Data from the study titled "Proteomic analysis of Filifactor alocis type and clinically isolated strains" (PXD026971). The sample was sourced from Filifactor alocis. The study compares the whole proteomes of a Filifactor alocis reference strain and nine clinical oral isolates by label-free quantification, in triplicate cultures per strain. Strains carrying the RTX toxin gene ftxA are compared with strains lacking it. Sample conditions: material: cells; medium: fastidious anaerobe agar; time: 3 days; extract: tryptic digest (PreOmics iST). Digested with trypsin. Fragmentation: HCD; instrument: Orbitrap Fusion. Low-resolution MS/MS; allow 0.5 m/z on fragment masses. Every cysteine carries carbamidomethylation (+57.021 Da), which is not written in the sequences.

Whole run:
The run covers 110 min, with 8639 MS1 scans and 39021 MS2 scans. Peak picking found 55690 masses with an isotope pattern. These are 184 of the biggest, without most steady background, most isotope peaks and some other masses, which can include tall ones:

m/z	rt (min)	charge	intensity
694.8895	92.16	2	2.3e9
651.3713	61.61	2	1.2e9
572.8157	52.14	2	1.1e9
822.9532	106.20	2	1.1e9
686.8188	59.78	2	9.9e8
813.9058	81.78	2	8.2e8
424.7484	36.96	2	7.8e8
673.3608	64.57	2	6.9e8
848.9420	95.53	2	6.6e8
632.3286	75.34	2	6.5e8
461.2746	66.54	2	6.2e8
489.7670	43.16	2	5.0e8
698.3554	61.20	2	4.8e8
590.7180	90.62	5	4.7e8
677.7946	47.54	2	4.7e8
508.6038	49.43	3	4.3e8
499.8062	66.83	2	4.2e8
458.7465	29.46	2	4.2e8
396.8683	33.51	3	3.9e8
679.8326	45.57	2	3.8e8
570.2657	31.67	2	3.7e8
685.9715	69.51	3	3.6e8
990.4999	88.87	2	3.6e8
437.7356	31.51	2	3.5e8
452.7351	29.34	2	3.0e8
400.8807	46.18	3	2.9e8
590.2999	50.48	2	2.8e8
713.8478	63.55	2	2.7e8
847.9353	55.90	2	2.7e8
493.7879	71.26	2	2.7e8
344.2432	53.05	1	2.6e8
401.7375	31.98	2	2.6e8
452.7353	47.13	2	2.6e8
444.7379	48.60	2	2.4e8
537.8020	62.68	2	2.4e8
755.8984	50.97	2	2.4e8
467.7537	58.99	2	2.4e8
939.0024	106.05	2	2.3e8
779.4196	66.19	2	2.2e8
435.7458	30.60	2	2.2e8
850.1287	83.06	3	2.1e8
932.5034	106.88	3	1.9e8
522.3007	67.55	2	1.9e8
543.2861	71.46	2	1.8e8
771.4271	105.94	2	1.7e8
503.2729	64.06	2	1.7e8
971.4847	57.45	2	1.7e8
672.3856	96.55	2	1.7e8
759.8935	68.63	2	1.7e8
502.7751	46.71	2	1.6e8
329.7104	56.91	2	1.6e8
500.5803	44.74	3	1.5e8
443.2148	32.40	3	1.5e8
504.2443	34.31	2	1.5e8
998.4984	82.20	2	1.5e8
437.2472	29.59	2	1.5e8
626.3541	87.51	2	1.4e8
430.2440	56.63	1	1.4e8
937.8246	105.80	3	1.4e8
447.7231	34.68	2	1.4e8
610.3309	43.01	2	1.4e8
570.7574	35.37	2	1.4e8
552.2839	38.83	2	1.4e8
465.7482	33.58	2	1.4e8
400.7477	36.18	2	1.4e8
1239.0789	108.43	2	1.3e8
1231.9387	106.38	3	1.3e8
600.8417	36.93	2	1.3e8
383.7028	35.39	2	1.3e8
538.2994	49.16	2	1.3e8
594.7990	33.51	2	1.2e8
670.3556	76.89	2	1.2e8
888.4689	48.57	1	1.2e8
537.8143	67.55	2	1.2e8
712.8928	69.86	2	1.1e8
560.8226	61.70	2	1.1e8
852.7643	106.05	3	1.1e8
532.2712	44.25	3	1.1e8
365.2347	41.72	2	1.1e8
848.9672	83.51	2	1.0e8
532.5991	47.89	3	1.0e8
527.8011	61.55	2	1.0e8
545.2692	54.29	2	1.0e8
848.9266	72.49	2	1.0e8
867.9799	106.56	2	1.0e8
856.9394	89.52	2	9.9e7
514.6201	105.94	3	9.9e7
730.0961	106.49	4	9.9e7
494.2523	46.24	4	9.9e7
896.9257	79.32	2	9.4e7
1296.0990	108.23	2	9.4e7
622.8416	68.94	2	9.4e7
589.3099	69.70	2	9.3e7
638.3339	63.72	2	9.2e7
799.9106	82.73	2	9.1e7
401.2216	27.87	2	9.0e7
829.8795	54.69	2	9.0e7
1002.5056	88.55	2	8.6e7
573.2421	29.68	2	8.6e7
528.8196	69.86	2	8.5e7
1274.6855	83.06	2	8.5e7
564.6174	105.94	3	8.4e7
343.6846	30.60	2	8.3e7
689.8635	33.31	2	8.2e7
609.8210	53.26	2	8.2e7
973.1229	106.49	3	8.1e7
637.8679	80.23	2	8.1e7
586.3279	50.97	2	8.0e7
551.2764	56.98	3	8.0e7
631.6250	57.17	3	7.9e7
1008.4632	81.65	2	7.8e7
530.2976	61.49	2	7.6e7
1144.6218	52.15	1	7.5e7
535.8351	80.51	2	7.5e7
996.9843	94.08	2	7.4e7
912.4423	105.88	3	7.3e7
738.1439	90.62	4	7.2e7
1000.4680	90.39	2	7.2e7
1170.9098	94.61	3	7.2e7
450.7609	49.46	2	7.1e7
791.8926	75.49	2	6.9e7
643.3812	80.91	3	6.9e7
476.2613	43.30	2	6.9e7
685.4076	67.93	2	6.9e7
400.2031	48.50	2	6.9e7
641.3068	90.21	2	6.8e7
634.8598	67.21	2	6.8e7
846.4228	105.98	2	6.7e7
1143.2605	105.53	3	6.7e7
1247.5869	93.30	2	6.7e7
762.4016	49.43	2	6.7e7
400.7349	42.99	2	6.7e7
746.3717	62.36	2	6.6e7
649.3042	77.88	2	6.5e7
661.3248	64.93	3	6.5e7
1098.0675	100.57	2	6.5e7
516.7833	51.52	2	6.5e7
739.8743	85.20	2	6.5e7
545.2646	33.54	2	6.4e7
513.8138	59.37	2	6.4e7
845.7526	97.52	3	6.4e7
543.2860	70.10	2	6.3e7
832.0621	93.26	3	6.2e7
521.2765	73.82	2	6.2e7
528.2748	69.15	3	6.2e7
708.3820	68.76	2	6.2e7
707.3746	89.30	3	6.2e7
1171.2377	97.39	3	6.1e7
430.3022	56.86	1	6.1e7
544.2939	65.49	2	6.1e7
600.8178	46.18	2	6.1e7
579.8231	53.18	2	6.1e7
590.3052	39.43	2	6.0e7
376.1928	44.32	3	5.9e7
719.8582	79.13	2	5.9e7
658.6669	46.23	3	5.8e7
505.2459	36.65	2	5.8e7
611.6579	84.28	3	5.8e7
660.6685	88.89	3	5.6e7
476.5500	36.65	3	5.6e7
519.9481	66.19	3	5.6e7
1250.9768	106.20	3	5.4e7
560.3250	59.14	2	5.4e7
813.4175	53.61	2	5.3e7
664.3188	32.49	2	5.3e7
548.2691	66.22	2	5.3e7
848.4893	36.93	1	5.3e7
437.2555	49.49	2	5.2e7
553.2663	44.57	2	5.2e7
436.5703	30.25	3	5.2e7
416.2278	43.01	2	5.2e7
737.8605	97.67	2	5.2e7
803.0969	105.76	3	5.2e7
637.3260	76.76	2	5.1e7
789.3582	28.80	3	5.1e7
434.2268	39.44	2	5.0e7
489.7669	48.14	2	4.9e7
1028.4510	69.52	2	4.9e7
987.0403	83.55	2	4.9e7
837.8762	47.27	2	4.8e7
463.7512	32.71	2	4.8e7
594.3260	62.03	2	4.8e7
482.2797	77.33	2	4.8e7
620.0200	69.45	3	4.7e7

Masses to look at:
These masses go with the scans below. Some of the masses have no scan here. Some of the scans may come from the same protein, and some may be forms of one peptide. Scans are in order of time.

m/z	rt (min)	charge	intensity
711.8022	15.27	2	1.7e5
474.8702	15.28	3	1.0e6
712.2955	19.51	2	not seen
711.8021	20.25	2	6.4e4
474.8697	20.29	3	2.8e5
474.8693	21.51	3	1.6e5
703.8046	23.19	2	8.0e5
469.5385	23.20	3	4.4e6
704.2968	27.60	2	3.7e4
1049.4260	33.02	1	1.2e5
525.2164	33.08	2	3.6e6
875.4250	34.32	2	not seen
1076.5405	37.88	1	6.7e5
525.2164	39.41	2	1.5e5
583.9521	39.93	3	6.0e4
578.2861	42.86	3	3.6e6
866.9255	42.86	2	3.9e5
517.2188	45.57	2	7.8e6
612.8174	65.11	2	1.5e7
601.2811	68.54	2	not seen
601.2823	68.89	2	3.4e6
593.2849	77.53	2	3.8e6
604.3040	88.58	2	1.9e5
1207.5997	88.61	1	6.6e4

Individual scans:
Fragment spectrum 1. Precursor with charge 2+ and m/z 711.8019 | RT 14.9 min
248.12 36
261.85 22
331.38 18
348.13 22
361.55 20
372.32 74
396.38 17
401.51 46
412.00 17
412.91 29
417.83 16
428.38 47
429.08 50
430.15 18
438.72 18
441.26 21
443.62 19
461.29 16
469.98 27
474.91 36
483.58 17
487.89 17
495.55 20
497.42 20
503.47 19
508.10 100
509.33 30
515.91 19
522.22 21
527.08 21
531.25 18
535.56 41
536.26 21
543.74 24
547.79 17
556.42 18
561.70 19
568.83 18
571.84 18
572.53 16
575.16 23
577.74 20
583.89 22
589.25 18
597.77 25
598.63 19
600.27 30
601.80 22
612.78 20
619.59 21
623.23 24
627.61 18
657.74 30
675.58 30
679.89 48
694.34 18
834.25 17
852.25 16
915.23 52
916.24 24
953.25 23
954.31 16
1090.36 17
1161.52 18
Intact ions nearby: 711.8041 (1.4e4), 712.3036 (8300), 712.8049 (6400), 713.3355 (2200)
Peak annotations: 248.12 y2+, 508.10 y4+, 623.23 y5+, 852.25 y7+, 953.25 y8+, 1090.36 y9+, 1161.52 y10+, 261.85 b2+, 469.98 b4+, 915.23 b8+, 834.25 y7-H2O+, 916.24 b8+ iso1, 954.31 y8+ iso1
Match: NM[Oxidation]AHTNDDPYTK [secure]

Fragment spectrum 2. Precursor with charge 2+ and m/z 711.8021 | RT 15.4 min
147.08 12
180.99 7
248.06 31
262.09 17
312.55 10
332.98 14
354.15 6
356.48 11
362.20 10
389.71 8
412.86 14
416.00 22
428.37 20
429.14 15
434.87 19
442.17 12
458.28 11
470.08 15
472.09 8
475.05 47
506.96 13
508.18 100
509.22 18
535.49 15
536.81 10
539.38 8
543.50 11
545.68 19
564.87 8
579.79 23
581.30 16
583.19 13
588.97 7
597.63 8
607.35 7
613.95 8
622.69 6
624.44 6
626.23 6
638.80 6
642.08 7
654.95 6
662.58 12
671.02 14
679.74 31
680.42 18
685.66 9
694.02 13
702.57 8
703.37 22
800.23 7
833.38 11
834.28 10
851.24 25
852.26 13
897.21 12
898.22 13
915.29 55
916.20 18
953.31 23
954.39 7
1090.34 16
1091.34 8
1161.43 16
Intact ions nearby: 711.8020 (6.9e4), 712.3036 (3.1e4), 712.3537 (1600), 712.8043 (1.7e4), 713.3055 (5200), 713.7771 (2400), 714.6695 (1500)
The same precursor as scan 1 and at about the same time. Shared peaks include scan 1's b4+, b8+, y2+, y4+, y7+, y8+, y9+ and y10+.
Peak annotations: 147.08 y1+, 248.06 y2+, 508.18 y4+, 852.26 y7+, 953.31 y8+, 1090.34 y9+, 545.68 y9++, 1161.43 y10+, 581.30 y10++, 654.95 y11++, 262.09 b2+, 332.98 b3+, 470.08 b4+, 800.23 b7+, 915.29 b8+, 458.28 b8++, 638.80 b11++, 897.21 b8-H2O+, 898.22 b8-NH3+, 442.17 a4+, 702.57 p-H2O++, 509.22 y4+ iso1, 916.20 b8+ iso1, 954.39 y8+ iso1, 1091.34 y9+ iso1
Match: NM[Oxidation]AHTNDDPYTK [secure]

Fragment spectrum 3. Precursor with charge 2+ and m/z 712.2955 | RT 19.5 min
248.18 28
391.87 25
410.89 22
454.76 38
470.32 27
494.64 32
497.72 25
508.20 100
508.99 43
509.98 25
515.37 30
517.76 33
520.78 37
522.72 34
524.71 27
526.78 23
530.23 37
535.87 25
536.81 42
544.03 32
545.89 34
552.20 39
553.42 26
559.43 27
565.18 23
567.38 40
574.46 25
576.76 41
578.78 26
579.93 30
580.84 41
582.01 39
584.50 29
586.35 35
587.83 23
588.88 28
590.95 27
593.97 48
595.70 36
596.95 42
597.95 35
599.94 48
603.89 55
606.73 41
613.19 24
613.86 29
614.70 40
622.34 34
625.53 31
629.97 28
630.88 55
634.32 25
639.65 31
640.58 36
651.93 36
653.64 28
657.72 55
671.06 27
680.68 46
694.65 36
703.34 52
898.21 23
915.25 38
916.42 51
Compared with scan 2, this peptide measures about 0.99 Da heavier. Recurring here: that scan's b4+, y2+ and y4+.
Peak annotations: 248.18 y2+, 508.20 y4+, 470.32 b4+, 916.42 b8+, 588.88 b10++, 898.21 b8-H2O+, 703.34 p-H2O++
Match: NM[Oxidation]AHTN[Deamidated]DDPYTK [uncertain]; or N[Deamidated]M[Oxidation]AHTNDDPYTK [outside chance]

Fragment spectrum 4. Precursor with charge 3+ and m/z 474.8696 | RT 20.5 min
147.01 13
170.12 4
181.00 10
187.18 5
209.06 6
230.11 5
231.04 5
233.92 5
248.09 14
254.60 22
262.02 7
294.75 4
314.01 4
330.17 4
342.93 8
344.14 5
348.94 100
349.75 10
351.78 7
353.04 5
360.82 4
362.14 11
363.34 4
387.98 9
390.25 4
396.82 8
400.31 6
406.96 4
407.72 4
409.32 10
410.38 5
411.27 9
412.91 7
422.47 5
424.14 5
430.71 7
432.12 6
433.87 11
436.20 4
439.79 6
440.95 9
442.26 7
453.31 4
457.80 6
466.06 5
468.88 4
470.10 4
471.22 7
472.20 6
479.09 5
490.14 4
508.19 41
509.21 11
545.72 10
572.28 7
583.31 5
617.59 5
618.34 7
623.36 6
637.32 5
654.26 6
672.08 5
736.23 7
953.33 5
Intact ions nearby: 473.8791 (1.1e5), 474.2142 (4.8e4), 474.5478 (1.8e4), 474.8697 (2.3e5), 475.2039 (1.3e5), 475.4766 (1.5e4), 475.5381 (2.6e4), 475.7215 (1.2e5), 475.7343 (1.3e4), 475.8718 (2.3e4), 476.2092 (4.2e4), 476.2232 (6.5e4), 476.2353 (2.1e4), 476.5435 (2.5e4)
Same neutral mass as scan 1, in a different charge state, but 6 min later. The peaks in common include scan 1's b2+, b4+, y2+, y4+, y5+ and y8+.
Peak annotations: 147.01 y1+, 248.09 y2+, 411.27 y3+, 508.19 y4+, 254.60 y4++, 623.36 y5+, 953.33 y8+, 545.72 y9++, 387.98 y10+++, 262.02 b2+, 470.10 b4+, 230.11 y2-H2O+, 509.21 y4+ iso1
Match: NM[Oxidation]AHTNDDPYTK [secure]

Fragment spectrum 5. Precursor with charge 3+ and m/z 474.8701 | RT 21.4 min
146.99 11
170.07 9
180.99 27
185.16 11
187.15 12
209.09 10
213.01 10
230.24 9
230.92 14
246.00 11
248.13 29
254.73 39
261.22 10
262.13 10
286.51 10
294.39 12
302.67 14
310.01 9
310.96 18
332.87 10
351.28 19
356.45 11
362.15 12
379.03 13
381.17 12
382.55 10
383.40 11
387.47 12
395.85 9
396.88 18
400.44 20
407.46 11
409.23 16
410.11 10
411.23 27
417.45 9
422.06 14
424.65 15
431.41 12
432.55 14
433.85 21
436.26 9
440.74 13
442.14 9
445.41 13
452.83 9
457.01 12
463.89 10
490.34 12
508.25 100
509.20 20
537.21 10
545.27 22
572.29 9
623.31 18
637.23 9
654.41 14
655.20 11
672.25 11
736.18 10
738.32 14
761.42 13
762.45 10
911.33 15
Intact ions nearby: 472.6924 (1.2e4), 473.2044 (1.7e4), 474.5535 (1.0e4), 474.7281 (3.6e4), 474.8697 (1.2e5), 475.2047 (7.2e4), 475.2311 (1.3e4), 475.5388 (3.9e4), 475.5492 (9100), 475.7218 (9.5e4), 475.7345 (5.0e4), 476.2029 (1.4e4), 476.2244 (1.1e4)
Same neutral mass as scan 1, at another charge, but 6 min later. The peaks in common include that scan's y2+, y4+ and y5+.
Peak annotations: 248.13 y2+, 411.23 y3+, 508.25 y4+, 254.73 y4++, 623.31 y5+, 738.32 y6+, 442.14 a4+, 509.20 y4+ iso1
Match: NM[Oxidation]AHTNDDPYTK [secure]

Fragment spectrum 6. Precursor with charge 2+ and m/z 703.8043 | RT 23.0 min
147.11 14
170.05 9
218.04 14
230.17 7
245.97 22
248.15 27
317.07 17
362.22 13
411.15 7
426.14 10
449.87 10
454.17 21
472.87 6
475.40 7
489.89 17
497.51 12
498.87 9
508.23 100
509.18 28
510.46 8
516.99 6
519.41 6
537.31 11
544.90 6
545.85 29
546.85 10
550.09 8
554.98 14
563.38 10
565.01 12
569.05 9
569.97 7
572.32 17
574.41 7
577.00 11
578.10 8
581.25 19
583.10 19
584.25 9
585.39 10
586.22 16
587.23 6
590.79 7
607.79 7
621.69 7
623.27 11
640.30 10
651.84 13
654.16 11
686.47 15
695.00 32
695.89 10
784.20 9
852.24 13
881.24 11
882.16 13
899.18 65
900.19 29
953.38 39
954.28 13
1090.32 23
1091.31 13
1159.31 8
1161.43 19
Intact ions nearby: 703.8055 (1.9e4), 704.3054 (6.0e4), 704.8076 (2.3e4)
Against scan 4, the neutral mass is about 15.99 Da lighter. Shared peaks include that scan's y1+, y2+, y3+, y4+, y5+, y8+ and y9++. Shifted by that mass: scan 4's b2+ to 245.97, b4+ to 454.17.
Peak annotations: 147.11 y1+, 248.15 y2+, 411.15 y3+, 508.23 y4+, 623.27 y5+, 852.24 y7+, 953.38 y8+, 1090.32 y9+, 545.85 y9++, 1161.43 y10+, 581.25 y10++, 245.97 b2+, 317.07 b3+, 454.17 b4+, 554.98 b5+, 784.20 b7+, 899.18 b8+, 498.87 b9++, 1159.31 b10+, 230.17 y2-H2O+, 881.24 b8-H2O+, 882.16 b8-NH3+, 218.04 a2+, 426.14 a4+, 695.00 p-H2O++, 509.18 y4+ iso1, 900.19 b8+ iso1, 954.28 y8+ iso1, 1091.31 y9+ iso1
Match: NMAHTNDDPYTK [secure]

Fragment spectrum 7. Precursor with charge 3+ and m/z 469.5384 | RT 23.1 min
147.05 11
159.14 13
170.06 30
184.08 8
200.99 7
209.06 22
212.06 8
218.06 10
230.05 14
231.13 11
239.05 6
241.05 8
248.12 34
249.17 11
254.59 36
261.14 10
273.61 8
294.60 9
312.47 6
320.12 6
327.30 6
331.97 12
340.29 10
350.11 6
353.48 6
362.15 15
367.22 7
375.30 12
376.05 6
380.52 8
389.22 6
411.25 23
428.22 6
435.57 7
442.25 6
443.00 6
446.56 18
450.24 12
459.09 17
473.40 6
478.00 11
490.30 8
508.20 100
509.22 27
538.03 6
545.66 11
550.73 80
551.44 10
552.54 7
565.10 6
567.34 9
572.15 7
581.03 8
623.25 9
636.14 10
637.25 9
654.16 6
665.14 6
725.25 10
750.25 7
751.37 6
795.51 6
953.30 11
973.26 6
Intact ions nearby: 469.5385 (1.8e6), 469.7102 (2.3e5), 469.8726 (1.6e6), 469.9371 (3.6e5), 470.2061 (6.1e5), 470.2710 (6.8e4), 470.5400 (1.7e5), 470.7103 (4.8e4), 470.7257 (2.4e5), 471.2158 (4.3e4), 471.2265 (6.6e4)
The same neutral mass as scan 6, in a different charge state and at about the same time. The peaks in common include that scan's y1+, y2+, y3+, y4+, y5+, y8+ and y9++.
Peak annotations: 147.05 y1+, 248.12 y2+, 411.25 y3+, 508.20 y4+, 254.59 y4++, 623.25 y5+, 953.30 y8+, 545.66 y9++, 159.14 b3++, 450.24 b8++, 230.05 y2-H2O+, 218.06 a2+, 509.22 y4+ iso1
Match: NMAHTNDDPYTK [secure]

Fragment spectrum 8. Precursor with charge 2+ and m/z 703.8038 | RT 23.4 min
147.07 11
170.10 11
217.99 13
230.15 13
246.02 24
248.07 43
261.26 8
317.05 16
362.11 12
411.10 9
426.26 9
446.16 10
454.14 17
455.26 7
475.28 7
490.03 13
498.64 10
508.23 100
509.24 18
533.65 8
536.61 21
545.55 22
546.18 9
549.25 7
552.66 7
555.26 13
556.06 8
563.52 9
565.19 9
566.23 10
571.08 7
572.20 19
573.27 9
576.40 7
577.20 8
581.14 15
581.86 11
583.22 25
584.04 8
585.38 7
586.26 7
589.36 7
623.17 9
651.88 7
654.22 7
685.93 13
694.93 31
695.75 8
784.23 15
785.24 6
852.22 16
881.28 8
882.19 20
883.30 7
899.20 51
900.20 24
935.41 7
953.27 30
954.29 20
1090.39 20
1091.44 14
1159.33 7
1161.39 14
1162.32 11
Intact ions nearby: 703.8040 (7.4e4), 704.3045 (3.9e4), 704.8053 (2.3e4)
Same neutral mass as scan 7, at another charge and at about the same time. Shared peaks include scan 7's y1+, y2+, y3+, y4+, y5+ and y8+.
Peak annotations: 147.07 y1+, 248.07 y2+, 411.10 y3+, 508.23 y4+, 623.17 y5+, 852.22 y7+, 953.27 y8+, 1090.39 y9+, 1161.39 y10+, 581.14 y10++, 246.02 b2+, 317.05 b3+, 454.14 b4+, 555.26 b5+, 784.23 b7+, 899.20 b8+, 498.64 b9++, 1159.33 b10+, 230.15 y2-H2O+, 935.41 y8-H2O+, 881.28 b8-H2O+, 882.19 b8-NH3+, 217.99 a2+, 694.93 p-H2O++, 509.24 y4+ iso1, 785.24 b7+ iso1, 883.30 b8-NH3+ iso1, 900.20 b8+ iso1, 954.29 y8+ iso1, 1091.44 y9+ iso1, 1162.32 y10+ iso1
Match: NMAHTNDDPYTK [secure]

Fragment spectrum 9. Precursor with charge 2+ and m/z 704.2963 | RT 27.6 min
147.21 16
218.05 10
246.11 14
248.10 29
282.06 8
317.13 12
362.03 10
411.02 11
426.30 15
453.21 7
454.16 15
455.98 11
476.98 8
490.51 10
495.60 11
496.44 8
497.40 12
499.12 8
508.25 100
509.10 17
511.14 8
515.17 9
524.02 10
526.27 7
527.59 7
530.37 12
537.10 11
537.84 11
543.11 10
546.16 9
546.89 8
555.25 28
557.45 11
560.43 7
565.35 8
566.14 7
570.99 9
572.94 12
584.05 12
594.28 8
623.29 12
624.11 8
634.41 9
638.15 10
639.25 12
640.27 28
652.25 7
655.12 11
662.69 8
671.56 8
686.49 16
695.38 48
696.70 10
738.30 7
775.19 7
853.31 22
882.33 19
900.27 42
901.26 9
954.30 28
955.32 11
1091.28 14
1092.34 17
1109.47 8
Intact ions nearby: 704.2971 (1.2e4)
Relative to scan 6, the neutral mass is about 0.98 Da heavier. Recurring here: scan 6's b3+, b4+, b5+, y1+, y2+, y4+, y5+ and y9++.
Peak annotations: 147.21 y1+, 248.10 y2+, 508.25 y4+, 623.29 y5+, 738.30 y6+, 853.31 y7+, 954.30 y8+, 546.16 y9++, 246.11 b2+, 317.13 b3+, 454.16 b4+, 555.25 b5+, 900.27 b8+, 537.10 b5-H2O+, 652.25 b6-H2O+, 882.33 b8-H2O+, 218.05 a2+, 695.38 p-H2O++, 509.10 y4+ iso1, 901.26 b8+ iso1, 955.32 y8+ iso1
Match: NMAHTN[Deamidated]DDPYTK [secure]

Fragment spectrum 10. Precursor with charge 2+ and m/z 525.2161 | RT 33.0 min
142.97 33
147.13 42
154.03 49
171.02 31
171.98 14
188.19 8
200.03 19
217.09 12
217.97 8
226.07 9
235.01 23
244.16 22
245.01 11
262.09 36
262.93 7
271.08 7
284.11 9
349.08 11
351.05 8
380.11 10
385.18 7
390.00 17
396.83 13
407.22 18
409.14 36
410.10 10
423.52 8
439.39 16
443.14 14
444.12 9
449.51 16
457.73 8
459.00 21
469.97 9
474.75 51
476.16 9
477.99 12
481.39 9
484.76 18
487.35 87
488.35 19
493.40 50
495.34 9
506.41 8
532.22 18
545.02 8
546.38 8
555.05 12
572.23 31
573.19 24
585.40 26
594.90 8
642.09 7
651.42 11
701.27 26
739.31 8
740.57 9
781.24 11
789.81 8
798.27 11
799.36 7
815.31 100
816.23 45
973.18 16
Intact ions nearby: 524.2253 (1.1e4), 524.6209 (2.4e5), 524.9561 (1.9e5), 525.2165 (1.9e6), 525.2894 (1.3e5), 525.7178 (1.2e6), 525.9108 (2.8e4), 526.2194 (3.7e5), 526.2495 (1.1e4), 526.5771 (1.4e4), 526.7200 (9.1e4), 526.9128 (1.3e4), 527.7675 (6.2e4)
Peak annotations: 147.13 y1+, 262.09 y2+, 409.14 y3+, 572.23 y4+, 701.27 y5+, 351.05 y5++, 815.31 y6+, 235.01 b2+, 349.08 b3+, 477.99 b4+, 798.27 y6-NH3+, 217.09 b2-H2O+, 410.10 y3+ iso1, 816.23 y6+ iso1
Match: SM[Oxidation]NEYFDK [secure]

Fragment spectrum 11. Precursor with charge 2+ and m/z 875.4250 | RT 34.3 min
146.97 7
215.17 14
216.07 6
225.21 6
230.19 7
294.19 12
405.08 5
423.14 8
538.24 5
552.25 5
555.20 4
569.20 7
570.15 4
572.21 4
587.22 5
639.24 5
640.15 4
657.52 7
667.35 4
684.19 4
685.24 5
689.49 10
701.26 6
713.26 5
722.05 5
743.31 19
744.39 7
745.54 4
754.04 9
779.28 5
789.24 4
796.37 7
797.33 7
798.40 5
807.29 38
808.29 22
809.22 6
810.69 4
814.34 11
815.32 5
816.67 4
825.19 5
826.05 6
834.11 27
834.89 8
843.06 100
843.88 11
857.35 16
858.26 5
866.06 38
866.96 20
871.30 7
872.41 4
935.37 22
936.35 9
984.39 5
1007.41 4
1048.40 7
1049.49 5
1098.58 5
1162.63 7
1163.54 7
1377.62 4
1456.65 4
Peak annotations: 146.97 y1+, 294.19 y2+, 423.14 y3+, 538.24 y4+, 639.24 y5+, 807.29 y7+, 935.37 y8+, 1048.40 y9+, 1162.63 y10+, 1377.62 y12+, 689.49 y12++, 754.04 y13++, 587.22 b5+, 701.26 b6+, 814.34 b7+, 405.08 y3-H2O+, 789.24 y7-H2O+, 225.21 b2-H2O+, 569.20 b5-H2O+, 684.19 b6-NH3+, 796.37 b7-H2O+, 215.17 a2+, 866.06 p-H2O++, 808.29 y7+ iso1, 815.32 b7+ iso1, 936.35 y8+ iso1, 1049.49 y9+ iso1
Match: ELENTNIKPATDEM[Oxidation]K as its M+1 isotope [secure]

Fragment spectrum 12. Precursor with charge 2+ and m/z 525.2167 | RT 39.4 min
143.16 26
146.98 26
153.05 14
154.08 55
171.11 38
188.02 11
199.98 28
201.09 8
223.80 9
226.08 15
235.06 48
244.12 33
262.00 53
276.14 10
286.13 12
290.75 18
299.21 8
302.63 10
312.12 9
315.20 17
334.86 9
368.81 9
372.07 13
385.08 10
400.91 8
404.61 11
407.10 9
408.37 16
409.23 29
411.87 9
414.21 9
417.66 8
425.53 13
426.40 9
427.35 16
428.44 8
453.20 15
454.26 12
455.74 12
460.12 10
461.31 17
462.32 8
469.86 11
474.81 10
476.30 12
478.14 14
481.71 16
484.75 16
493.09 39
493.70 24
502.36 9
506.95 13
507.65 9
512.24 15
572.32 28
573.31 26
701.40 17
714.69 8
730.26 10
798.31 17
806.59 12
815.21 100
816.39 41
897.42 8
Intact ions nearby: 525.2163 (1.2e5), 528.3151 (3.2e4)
The same precursor as scan 10, but 6 min later. Recurring here: scan 10's b2+, b4+, y1+, y2+, y3+, y4+, y5+ and y6+.
Peak annotations: 146.98 y1+, 262.00 y2+, 409.23 y3+, 572.32 y4+, 701.40 y5+, 815.21 y6+, 408.37 y6++, 481.71 y7++, 235.06 b2+, 478.14 b4+, 244.12 y2-H2O+, 460.12 b4-H2O+, 816.39 y6+ iso1
Match: SM[Oxidation]NEYFDK [secure]

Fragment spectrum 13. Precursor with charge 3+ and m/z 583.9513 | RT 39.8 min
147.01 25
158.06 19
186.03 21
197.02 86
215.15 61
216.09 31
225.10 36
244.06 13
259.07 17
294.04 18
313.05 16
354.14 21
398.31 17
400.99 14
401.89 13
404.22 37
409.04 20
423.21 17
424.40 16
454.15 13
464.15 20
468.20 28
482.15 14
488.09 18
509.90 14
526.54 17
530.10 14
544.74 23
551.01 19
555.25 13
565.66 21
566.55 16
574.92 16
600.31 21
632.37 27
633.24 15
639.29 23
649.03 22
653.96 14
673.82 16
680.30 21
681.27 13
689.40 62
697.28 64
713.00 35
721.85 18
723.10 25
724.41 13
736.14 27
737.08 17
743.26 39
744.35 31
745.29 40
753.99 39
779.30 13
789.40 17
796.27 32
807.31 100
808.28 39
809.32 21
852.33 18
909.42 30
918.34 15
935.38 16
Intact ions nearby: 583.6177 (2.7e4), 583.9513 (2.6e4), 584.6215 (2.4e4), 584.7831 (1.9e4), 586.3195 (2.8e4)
Peak annotations: 147.01 y1+, 294.04 y2+, 423.21 y3+, 639.29 y5+, 807.31 y7+, 404.22 y7++, 935.38 y8+, 632.37 y11++, 689.40 y12++, 753.99 y13++, 225.10 b2-H2O+, 354.14 b3-H2O+, 215.15 a2+, 468.20 y8++ or b4-H2O+, 808.28 y7+ iso1
Match: ELENTNIKPATDEM[Oxidation]K as its M+1 isotope [secure]

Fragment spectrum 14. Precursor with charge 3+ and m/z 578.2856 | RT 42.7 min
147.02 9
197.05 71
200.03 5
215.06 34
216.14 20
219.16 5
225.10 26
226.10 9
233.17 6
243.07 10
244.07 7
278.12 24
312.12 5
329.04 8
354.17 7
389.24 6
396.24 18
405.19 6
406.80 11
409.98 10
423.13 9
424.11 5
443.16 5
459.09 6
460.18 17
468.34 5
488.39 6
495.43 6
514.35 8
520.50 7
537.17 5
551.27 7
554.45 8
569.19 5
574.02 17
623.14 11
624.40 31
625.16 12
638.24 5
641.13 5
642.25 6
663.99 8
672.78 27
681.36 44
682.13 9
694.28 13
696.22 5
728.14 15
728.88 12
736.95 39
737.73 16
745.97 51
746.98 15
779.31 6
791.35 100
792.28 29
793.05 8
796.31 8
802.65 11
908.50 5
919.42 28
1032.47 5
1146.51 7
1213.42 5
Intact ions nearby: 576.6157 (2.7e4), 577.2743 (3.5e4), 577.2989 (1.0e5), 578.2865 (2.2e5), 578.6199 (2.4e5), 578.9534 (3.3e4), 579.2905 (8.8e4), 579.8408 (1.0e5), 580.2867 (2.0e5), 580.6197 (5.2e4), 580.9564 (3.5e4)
Peak annotations: 147.02 y1+, 278.12 y2+, 623.14 y5+, 312.12 y5++, 694.28 y6+, 791.35 y7+, 396.24 y7++, 919.42 y8+, 460.18 y8++, 1032.47 y9+, 1146.51 y10+, 574.02 y10++, 624.40 y11++, 681.36 y12++, 745.97 y13++, 802.65 y14++, 243.07 b2+, 520.50 b9++, 663.99 b12++, 728.14 b13++, 389.24 y3-H2O+, 736.95 y13-H2O++, 225.10 b2-H2O+, 354.17 b3-H2O+, 569.19 b5-H2O+, 796.31 b7-H2O+, 215.06 a2+, 672.78 y12-NH3++ or y12-H2O++, 792.28 y7+ iso1
Match: ELENTNIKPATDEMK [secure]

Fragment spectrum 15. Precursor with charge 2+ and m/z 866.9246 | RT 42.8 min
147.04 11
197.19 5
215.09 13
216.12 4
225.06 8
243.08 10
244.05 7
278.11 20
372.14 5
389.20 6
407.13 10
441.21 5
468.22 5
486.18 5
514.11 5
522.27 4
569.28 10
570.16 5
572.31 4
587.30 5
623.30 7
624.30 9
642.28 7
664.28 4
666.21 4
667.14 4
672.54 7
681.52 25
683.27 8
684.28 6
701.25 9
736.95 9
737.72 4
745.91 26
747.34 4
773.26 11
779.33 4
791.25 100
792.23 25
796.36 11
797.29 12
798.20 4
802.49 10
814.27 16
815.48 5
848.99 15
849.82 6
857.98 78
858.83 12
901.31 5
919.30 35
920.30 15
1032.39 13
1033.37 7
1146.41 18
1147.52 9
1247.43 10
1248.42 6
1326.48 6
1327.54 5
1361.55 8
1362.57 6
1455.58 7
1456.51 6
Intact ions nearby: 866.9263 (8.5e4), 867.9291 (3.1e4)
Same neutral mass as scan 14, at another charge and at about the same time. Shared peaks include scan 14's y7+, y8+, y9+, y10+, y11++, y12++, y13++ and y14++.
Peak annotations: 147.04 y1+, 278.11 y2+, 407.13 y3+, 522.27 y4+, 623.30 y5+, 791.25 y7+, 919.30 y8+, 1032.39 y9+, 1146.41 y10+, 1247.43 y11+, 624.30 y11++, 1361.55 y12+, 681.52 y12++, 745.91 y13++, 802.49 y14++, 243.08 b2+, 372.14 b3+, 486.18 b4+, 587.30 b5+, 701.25 b6+, 814.27 b7+, 1326.48 b12+, 1455.58 b13+, 389.20 y3-H2O+, 773.26 y7-H2O+, 901.31 y8-H2O+, 736.95 y13-H2O++, 225.06 b2-H2O+, 468.22 b4-H2O+, 569.28 b5-H2O+, 683.27 b6-H2O+, 796.36 b7-H2O+, 797.29 b7-NH3+, 215.09 a2+, 857.98 p-H2O++, 792.23 y7+ iso1, 798.20 b7-NH3+ iso1, 920.30 y8+ iso1, 1033.37 y9+ iso1, 1147.52 y10+ iso1, 1248.42 y11+ iso1, 1327.54 b12+ iso1, 1362.57 y12+ iso1, 1456.51 b13+ iso1
Match: ELENTNIKPATDEMK [secure]

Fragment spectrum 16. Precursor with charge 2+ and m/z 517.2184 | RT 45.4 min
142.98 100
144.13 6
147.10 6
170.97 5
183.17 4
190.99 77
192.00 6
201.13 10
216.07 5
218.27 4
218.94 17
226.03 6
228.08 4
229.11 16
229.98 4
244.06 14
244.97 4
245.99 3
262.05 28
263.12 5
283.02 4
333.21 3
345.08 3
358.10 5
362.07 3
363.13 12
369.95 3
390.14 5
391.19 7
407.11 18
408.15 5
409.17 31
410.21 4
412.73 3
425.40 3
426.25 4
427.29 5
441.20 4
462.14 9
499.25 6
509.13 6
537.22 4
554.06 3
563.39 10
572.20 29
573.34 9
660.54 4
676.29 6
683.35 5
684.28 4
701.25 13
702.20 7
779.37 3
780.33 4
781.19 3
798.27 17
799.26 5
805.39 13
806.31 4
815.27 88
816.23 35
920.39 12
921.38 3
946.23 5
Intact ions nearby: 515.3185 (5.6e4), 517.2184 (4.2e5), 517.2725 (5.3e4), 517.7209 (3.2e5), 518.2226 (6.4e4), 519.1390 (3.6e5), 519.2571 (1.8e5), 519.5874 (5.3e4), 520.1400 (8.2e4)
Compared with scan 10, this peptide measures about 16.00 Da lighter. Recurring here: that scan's y1+, y2+, y3+, y4+, y5+ and y6+. Moved by the same mass: that scan's b2+ to 218.94, b3+ to 333.21, b4+ to 462.14.
Peak annotations: 147.10 y1+, 262.05 y2+, 409.17 y3+, 572.20 y4+, 701.25 y5+, 815.27 y6+, 218.94 b2+, 333.21 b3+, 462.14 b4+, 244.06 y2-H2O+, 391.19 y3-H2O+, 798.27 y6-NH3+, 201.13 b2-H2O+, 190.99 a2+, 410.21 y3+ iso1, 573.34 y4+ iso1, 702.20 y5+ iso1, 799.26 y6-NH3+ iso1, 816.23 y6+ iso1
Match: SMNEYFDK [secure]

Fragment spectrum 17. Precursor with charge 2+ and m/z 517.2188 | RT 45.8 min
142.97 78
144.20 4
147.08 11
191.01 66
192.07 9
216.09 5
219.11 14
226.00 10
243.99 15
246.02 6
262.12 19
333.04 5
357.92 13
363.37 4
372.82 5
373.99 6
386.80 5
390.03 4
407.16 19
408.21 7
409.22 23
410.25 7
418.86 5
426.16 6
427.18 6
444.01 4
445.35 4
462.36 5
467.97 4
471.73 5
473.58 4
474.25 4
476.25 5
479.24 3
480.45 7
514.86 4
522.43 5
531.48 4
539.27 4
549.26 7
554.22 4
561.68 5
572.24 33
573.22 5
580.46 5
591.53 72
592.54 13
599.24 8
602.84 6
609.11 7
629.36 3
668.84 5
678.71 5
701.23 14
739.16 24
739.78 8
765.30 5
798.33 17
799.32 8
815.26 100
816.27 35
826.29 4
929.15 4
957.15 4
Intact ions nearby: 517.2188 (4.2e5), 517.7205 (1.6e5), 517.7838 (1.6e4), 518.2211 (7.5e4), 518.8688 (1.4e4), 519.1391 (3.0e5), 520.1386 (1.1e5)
Same precursor as scan 16 and at about the same time. Recurring here: that scan's b2+, b3+, y1+, y2+, y3+, y4+, y5+ and y6+.
Peak annotations: 147.08 y1+, 262.12 y2+, 409.22 y3+, 572.24 y4+, 701.23 y5+, 815.26 y6+, 219.11 b2+, 333.04 b3+, 554.22 y4-H2O+, 798.33 y6-NH3+, 191.01 a2+, 410.25 y3+ iso1, 573.22 y4+ iso1, 799.32 y6-NH3+ iso1, 816.27 y6+ iso1
Match: SMNEYFDK [secure]

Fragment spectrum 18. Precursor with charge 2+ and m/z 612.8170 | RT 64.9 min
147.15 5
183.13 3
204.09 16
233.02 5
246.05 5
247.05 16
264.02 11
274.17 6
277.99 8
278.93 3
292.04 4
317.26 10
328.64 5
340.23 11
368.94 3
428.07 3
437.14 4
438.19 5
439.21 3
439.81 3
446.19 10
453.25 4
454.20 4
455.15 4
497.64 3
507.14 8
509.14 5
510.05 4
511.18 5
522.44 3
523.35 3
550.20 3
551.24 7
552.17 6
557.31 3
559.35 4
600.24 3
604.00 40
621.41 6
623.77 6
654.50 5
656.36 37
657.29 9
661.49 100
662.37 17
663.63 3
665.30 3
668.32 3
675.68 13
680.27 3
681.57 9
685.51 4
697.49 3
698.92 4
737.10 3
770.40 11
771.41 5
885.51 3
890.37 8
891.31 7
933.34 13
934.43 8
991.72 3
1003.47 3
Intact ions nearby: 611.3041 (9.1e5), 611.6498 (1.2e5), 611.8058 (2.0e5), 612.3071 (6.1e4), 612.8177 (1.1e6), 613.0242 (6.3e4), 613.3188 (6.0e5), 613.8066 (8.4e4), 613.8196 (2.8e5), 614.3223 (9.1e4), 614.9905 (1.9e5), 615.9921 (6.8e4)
Peak annotations: 147.15 y1+, 204.09 y2+, 317.26 y3+, 446.19 y4+, 559.35 y5+, 656.36 y6+, 328.64 y6++, 770.40 y7+, 933.34 y8+, 292.04 b2+, 274.17 b2-H2O+, 437.14 b3-H2O+, 438.19 b3-NH3+, 551.24 b4-H2O+, 890.37 b7-H2O+, 1003.47 b8-H2O+, 264.02 a2+, 604.00 p-H2O++, 657.29 y6+ iso1, 771.41 y7+ iso1, 934.43 y8+ iso1
Match: QYYNPLEIGK [secure]

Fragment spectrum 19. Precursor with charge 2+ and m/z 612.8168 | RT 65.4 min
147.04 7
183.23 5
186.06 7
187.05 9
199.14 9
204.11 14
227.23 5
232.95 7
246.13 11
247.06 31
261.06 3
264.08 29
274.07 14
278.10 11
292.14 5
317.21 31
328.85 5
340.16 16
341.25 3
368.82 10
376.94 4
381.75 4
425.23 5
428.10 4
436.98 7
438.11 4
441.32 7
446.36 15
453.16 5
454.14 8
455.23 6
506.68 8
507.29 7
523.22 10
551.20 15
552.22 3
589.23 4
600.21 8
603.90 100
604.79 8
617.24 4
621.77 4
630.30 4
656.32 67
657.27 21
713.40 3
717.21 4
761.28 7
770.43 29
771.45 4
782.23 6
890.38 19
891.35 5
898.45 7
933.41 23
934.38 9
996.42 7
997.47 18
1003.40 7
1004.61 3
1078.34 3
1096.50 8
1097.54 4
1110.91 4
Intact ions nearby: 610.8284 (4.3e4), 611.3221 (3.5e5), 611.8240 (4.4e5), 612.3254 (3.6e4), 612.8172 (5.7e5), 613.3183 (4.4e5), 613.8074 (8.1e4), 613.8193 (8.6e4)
Same precursor as scan 18 and at about the same time. The peaks in common include scan 18's y1+, y2+, y3+, y4+, y6+, y6++, y7+ and y8+.
Peak annotations: 147.04 y1+, 204.11 y2+, 317.21 y3+, 446.36 y4+, 656.32 y6+, 328.85 y6++, 770.43 y7+, 933.41 y8+, 1096.50 y9+, 292.14 b2+, 186.06 y2-H2O+, 187.05 y2-NH3+, 274.07 b2-H2O+, 551.20 b4-H2O+, 761.28 b6-H2O+, 890.38 b7-H2O+, 1003.40 b8-H2O+, 264.08 a2+, 603.90 p-H2O++, 657.27 y6+ iso1, 771.45 y7+ iso1, 934.38 y8+ iso1, 1097.54 y9+ iso1
Match: QYYNPLEIGK [secure]

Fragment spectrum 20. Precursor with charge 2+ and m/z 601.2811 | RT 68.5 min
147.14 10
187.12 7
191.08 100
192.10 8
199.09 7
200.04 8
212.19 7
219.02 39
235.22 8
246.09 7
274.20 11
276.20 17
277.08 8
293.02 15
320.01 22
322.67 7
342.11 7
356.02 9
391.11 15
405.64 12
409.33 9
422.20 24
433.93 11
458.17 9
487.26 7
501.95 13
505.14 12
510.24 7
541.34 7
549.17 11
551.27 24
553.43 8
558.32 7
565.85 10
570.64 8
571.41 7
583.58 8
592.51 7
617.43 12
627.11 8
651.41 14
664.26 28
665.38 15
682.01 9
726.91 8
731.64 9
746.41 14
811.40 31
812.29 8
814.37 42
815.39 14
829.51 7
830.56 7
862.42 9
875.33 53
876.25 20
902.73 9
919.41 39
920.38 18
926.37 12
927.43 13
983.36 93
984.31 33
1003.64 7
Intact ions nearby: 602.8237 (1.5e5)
Peak annotations: 147.14 y1+, 422.20 y3+, 551.27 y4+, 664.26 y5+, 811.40 y6+, 926.37 y7+, 983.36 y8+, 565.85 y9++, 219.02 b2+, 276.20 b3+, 391.11 b4+, 651.41 b6+, 927.43 b8+, 191.08 a2+, 510.24 a5+, 592.51 p-H2O++, 665.38 y5+ iso1, 812.29 y6+ iso1, 984.31 y8+ iso1
Match: AFGDFLEM[Oxidation]QK [secure]

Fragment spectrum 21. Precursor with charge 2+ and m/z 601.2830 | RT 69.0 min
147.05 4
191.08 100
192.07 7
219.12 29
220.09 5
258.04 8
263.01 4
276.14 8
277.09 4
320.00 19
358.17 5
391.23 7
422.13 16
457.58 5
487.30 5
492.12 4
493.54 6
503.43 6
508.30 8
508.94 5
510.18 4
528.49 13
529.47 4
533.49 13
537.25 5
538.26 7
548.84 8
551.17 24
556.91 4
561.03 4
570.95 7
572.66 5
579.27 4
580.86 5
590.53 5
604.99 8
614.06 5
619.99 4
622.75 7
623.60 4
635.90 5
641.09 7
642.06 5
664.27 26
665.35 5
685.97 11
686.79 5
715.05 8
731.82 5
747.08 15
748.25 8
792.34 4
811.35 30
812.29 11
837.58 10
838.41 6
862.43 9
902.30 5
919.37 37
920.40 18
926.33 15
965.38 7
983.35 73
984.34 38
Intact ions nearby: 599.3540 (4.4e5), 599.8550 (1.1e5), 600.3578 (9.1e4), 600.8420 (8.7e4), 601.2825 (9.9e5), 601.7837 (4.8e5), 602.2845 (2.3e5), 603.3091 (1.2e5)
The same precursor as scan 20 and at about the same time. The peaks in common include that scan's b4+, y1+, y3+, y4+, y5+, y6+, y7+ and y8+.
Peak annotations: 147.05 y1+, 422.13 y3+, 551.17 y4+, 664.27 y5+, 811.35 y6+, 926.33 y7+, 983.35 y8+, 492.12 y8++, 219.12 b2+, 276.14 b3+, 391.23 b4+, 538.26 b5+, 965.38 y8-H2O+, 191.08 a2+, 258.04 b3-H2O+ or y2-NH3+, 665.35 y5+ iso1, 812.29 y6+ iso1, 984.34 y8+ iso1
Match: AFGDFLEM[Oxidation]QK [secure]

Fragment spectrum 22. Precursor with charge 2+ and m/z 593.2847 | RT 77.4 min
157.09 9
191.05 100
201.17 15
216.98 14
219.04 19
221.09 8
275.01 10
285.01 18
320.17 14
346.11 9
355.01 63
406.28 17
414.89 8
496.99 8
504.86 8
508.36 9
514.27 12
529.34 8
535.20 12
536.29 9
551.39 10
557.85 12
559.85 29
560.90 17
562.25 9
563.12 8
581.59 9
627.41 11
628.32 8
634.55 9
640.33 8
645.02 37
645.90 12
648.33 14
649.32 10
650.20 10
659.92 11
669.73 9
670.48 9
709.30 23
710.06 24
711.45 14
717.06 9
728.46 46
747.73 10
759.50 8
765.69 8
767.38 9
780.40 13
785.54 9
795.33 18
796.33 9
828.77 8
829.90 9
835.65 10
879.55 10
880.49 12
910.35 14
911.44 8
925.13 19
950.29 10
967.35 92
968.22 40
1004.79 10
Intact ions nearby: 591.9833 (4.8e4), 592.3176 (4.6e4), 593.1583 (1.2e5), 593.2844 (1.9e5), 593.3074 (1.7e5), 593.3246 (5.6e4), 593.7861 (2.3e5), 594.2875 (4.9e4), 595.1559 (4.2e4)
Against scan 20, the neutral mass is about 15.99 Da lighter. Shared peaks include scan 20's b2+. Shifted by that mass: scan 20's y3+ to 406.28, y4+ to 535.20, y5+ to 648.33, y6+ to 795.33, y7+ to 910.35.
Peak annotations: 275.01 y2+, 406.28 y3+, 535.20 y4+, 648.33 y5+, 795.33 y6+, 910.35 y7+, 967.35 y8+, 557.85 y9++, 219.04 b2+, 780.40 b7+, 191.05 a2+, 796.33 y6+ iso1, 968.22 y8+ iso1
Match: AFGDFLEMQK [secure]

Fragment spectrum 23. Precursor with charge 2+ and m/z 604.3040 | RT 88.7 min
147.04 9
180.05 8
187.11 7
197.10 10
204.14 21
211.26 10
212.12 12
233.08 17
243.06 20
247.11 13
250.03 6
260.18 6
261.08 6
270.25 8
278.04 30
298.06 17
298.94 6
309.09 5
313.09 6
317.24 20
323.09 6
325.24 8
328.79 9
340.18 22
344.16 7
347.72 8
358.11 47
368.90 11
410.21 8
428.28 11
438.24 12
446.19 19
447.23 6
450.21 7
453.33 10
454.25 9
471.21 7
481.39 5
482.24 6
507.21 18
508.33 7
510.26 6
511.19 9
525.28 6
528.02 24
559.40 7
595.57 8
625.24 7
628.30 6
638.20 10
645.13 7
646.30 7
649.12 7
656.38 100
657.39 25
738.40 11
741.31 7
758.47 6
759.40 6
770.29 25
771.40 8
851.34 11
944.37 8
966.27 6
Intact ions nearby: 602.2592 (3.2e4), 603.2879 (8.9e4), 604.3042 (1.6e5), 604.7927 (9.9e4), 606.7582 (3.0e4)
Relative to scan 19, this peptide measures about 17.03 Da lighter. The peaks in common include that scan's y1+, y2+, y3+, y4+, y6+, y6++ and y7+.
Peak annotations: 147.04 y1+, 204.14 y2+, 317.24 y3+, 446.19 y4+, 559.40 y5+, 656.38 y6+, 328.79 y6++, 770.29 y7+, 438.24 b3+, 649.12 b5+, 187.11 y2-NH3+, 428.28 y4-H2O+, 247.11 a2+, 410.21 a3+, 595.57 p-H2O++, 447.23 y4+ iso1, 657.39 y6+ iso1, 771.40 y7+ iso1
Match: [Gln->pyro-Glu]-QYYNPLEIGK [secure]

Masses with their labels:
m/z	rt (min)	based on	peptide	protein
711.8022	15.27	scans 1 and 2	NM[Oxidation]AHTNDDPYTK	phaE
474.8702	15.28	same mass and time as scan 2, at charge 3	NM[Oxidation]AHTNDDPYTK	phaE
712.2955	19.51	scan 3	NM[Oxidation]AHTN[Deamidated]DDPYTK (site uncertain)	phaE
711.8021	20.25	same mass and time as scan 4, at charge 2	NM[Oxidation]AHTNDDPYTK	phaE
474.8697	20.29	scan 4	NM[Oxidation]AHTNDDPYTK	phaE
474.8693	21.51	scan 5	NM[Oxidation]AHTNDDPYTK	phaE
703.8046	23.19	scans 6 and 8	NMAHTNDDPYTK	phaE
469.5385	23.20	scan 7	NMAHTNDDPYTK	phaE
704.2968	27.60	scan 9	NMAHTN[Deamidated]DDPYTK	phaE
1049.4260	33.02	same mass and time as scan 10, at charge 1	SM[Oxidation]NEYFDK	phaE
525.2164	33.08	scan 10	SM[Oxidation]NEYFDK	phaE
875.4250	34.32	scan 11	ELENTNIKPATDEM[Oxidation]K as its M+1 isotope	phaE
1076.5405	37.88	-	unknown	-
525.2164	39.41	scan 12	SM[Oxidation]NEYFDK	phaE
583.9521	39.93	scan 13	ELENTNIKPATDEM[Oxidation]K as its M+1 isotope	phaE
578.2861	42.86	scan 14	ELENTNIKPATDEMK	phaE
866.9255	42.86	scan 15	ELENTNIKPATDEMK	phaE
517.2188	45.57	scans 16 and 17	SMNEYFDK	phaE
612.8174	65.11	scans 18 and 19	QYYNPLEIGK	phaE
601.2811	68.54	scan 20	AFGDFLEM[Oxidation]QK	phaE
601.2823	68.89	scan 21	AFGDFLEM[Oxidation]QK	phaE
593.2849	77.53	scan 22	AFGDFLEMQK	phaE
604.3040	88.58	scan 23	[Gln->pyro-Glu]-QYYNPLEIGK	phaE
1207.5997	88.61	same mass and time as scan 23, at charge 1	[Gln->pyro-Glu]-QYYNPLEIGK	phaE

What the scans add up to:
- Scans 1, 2, 3, 4, 5, 6, 7, 8, 9, 10, 11, 12, 13, 14, 15, 16, 17, 18, 19, 20, 21, 22 and 23: 5 peptides of Poly(3-hydroxyalkanoate) polymerase subunit PhaE (phaE, D6GU10). These scans cover residues 26-47, 82-89, 92-101 and 130-144 of its 397 residues.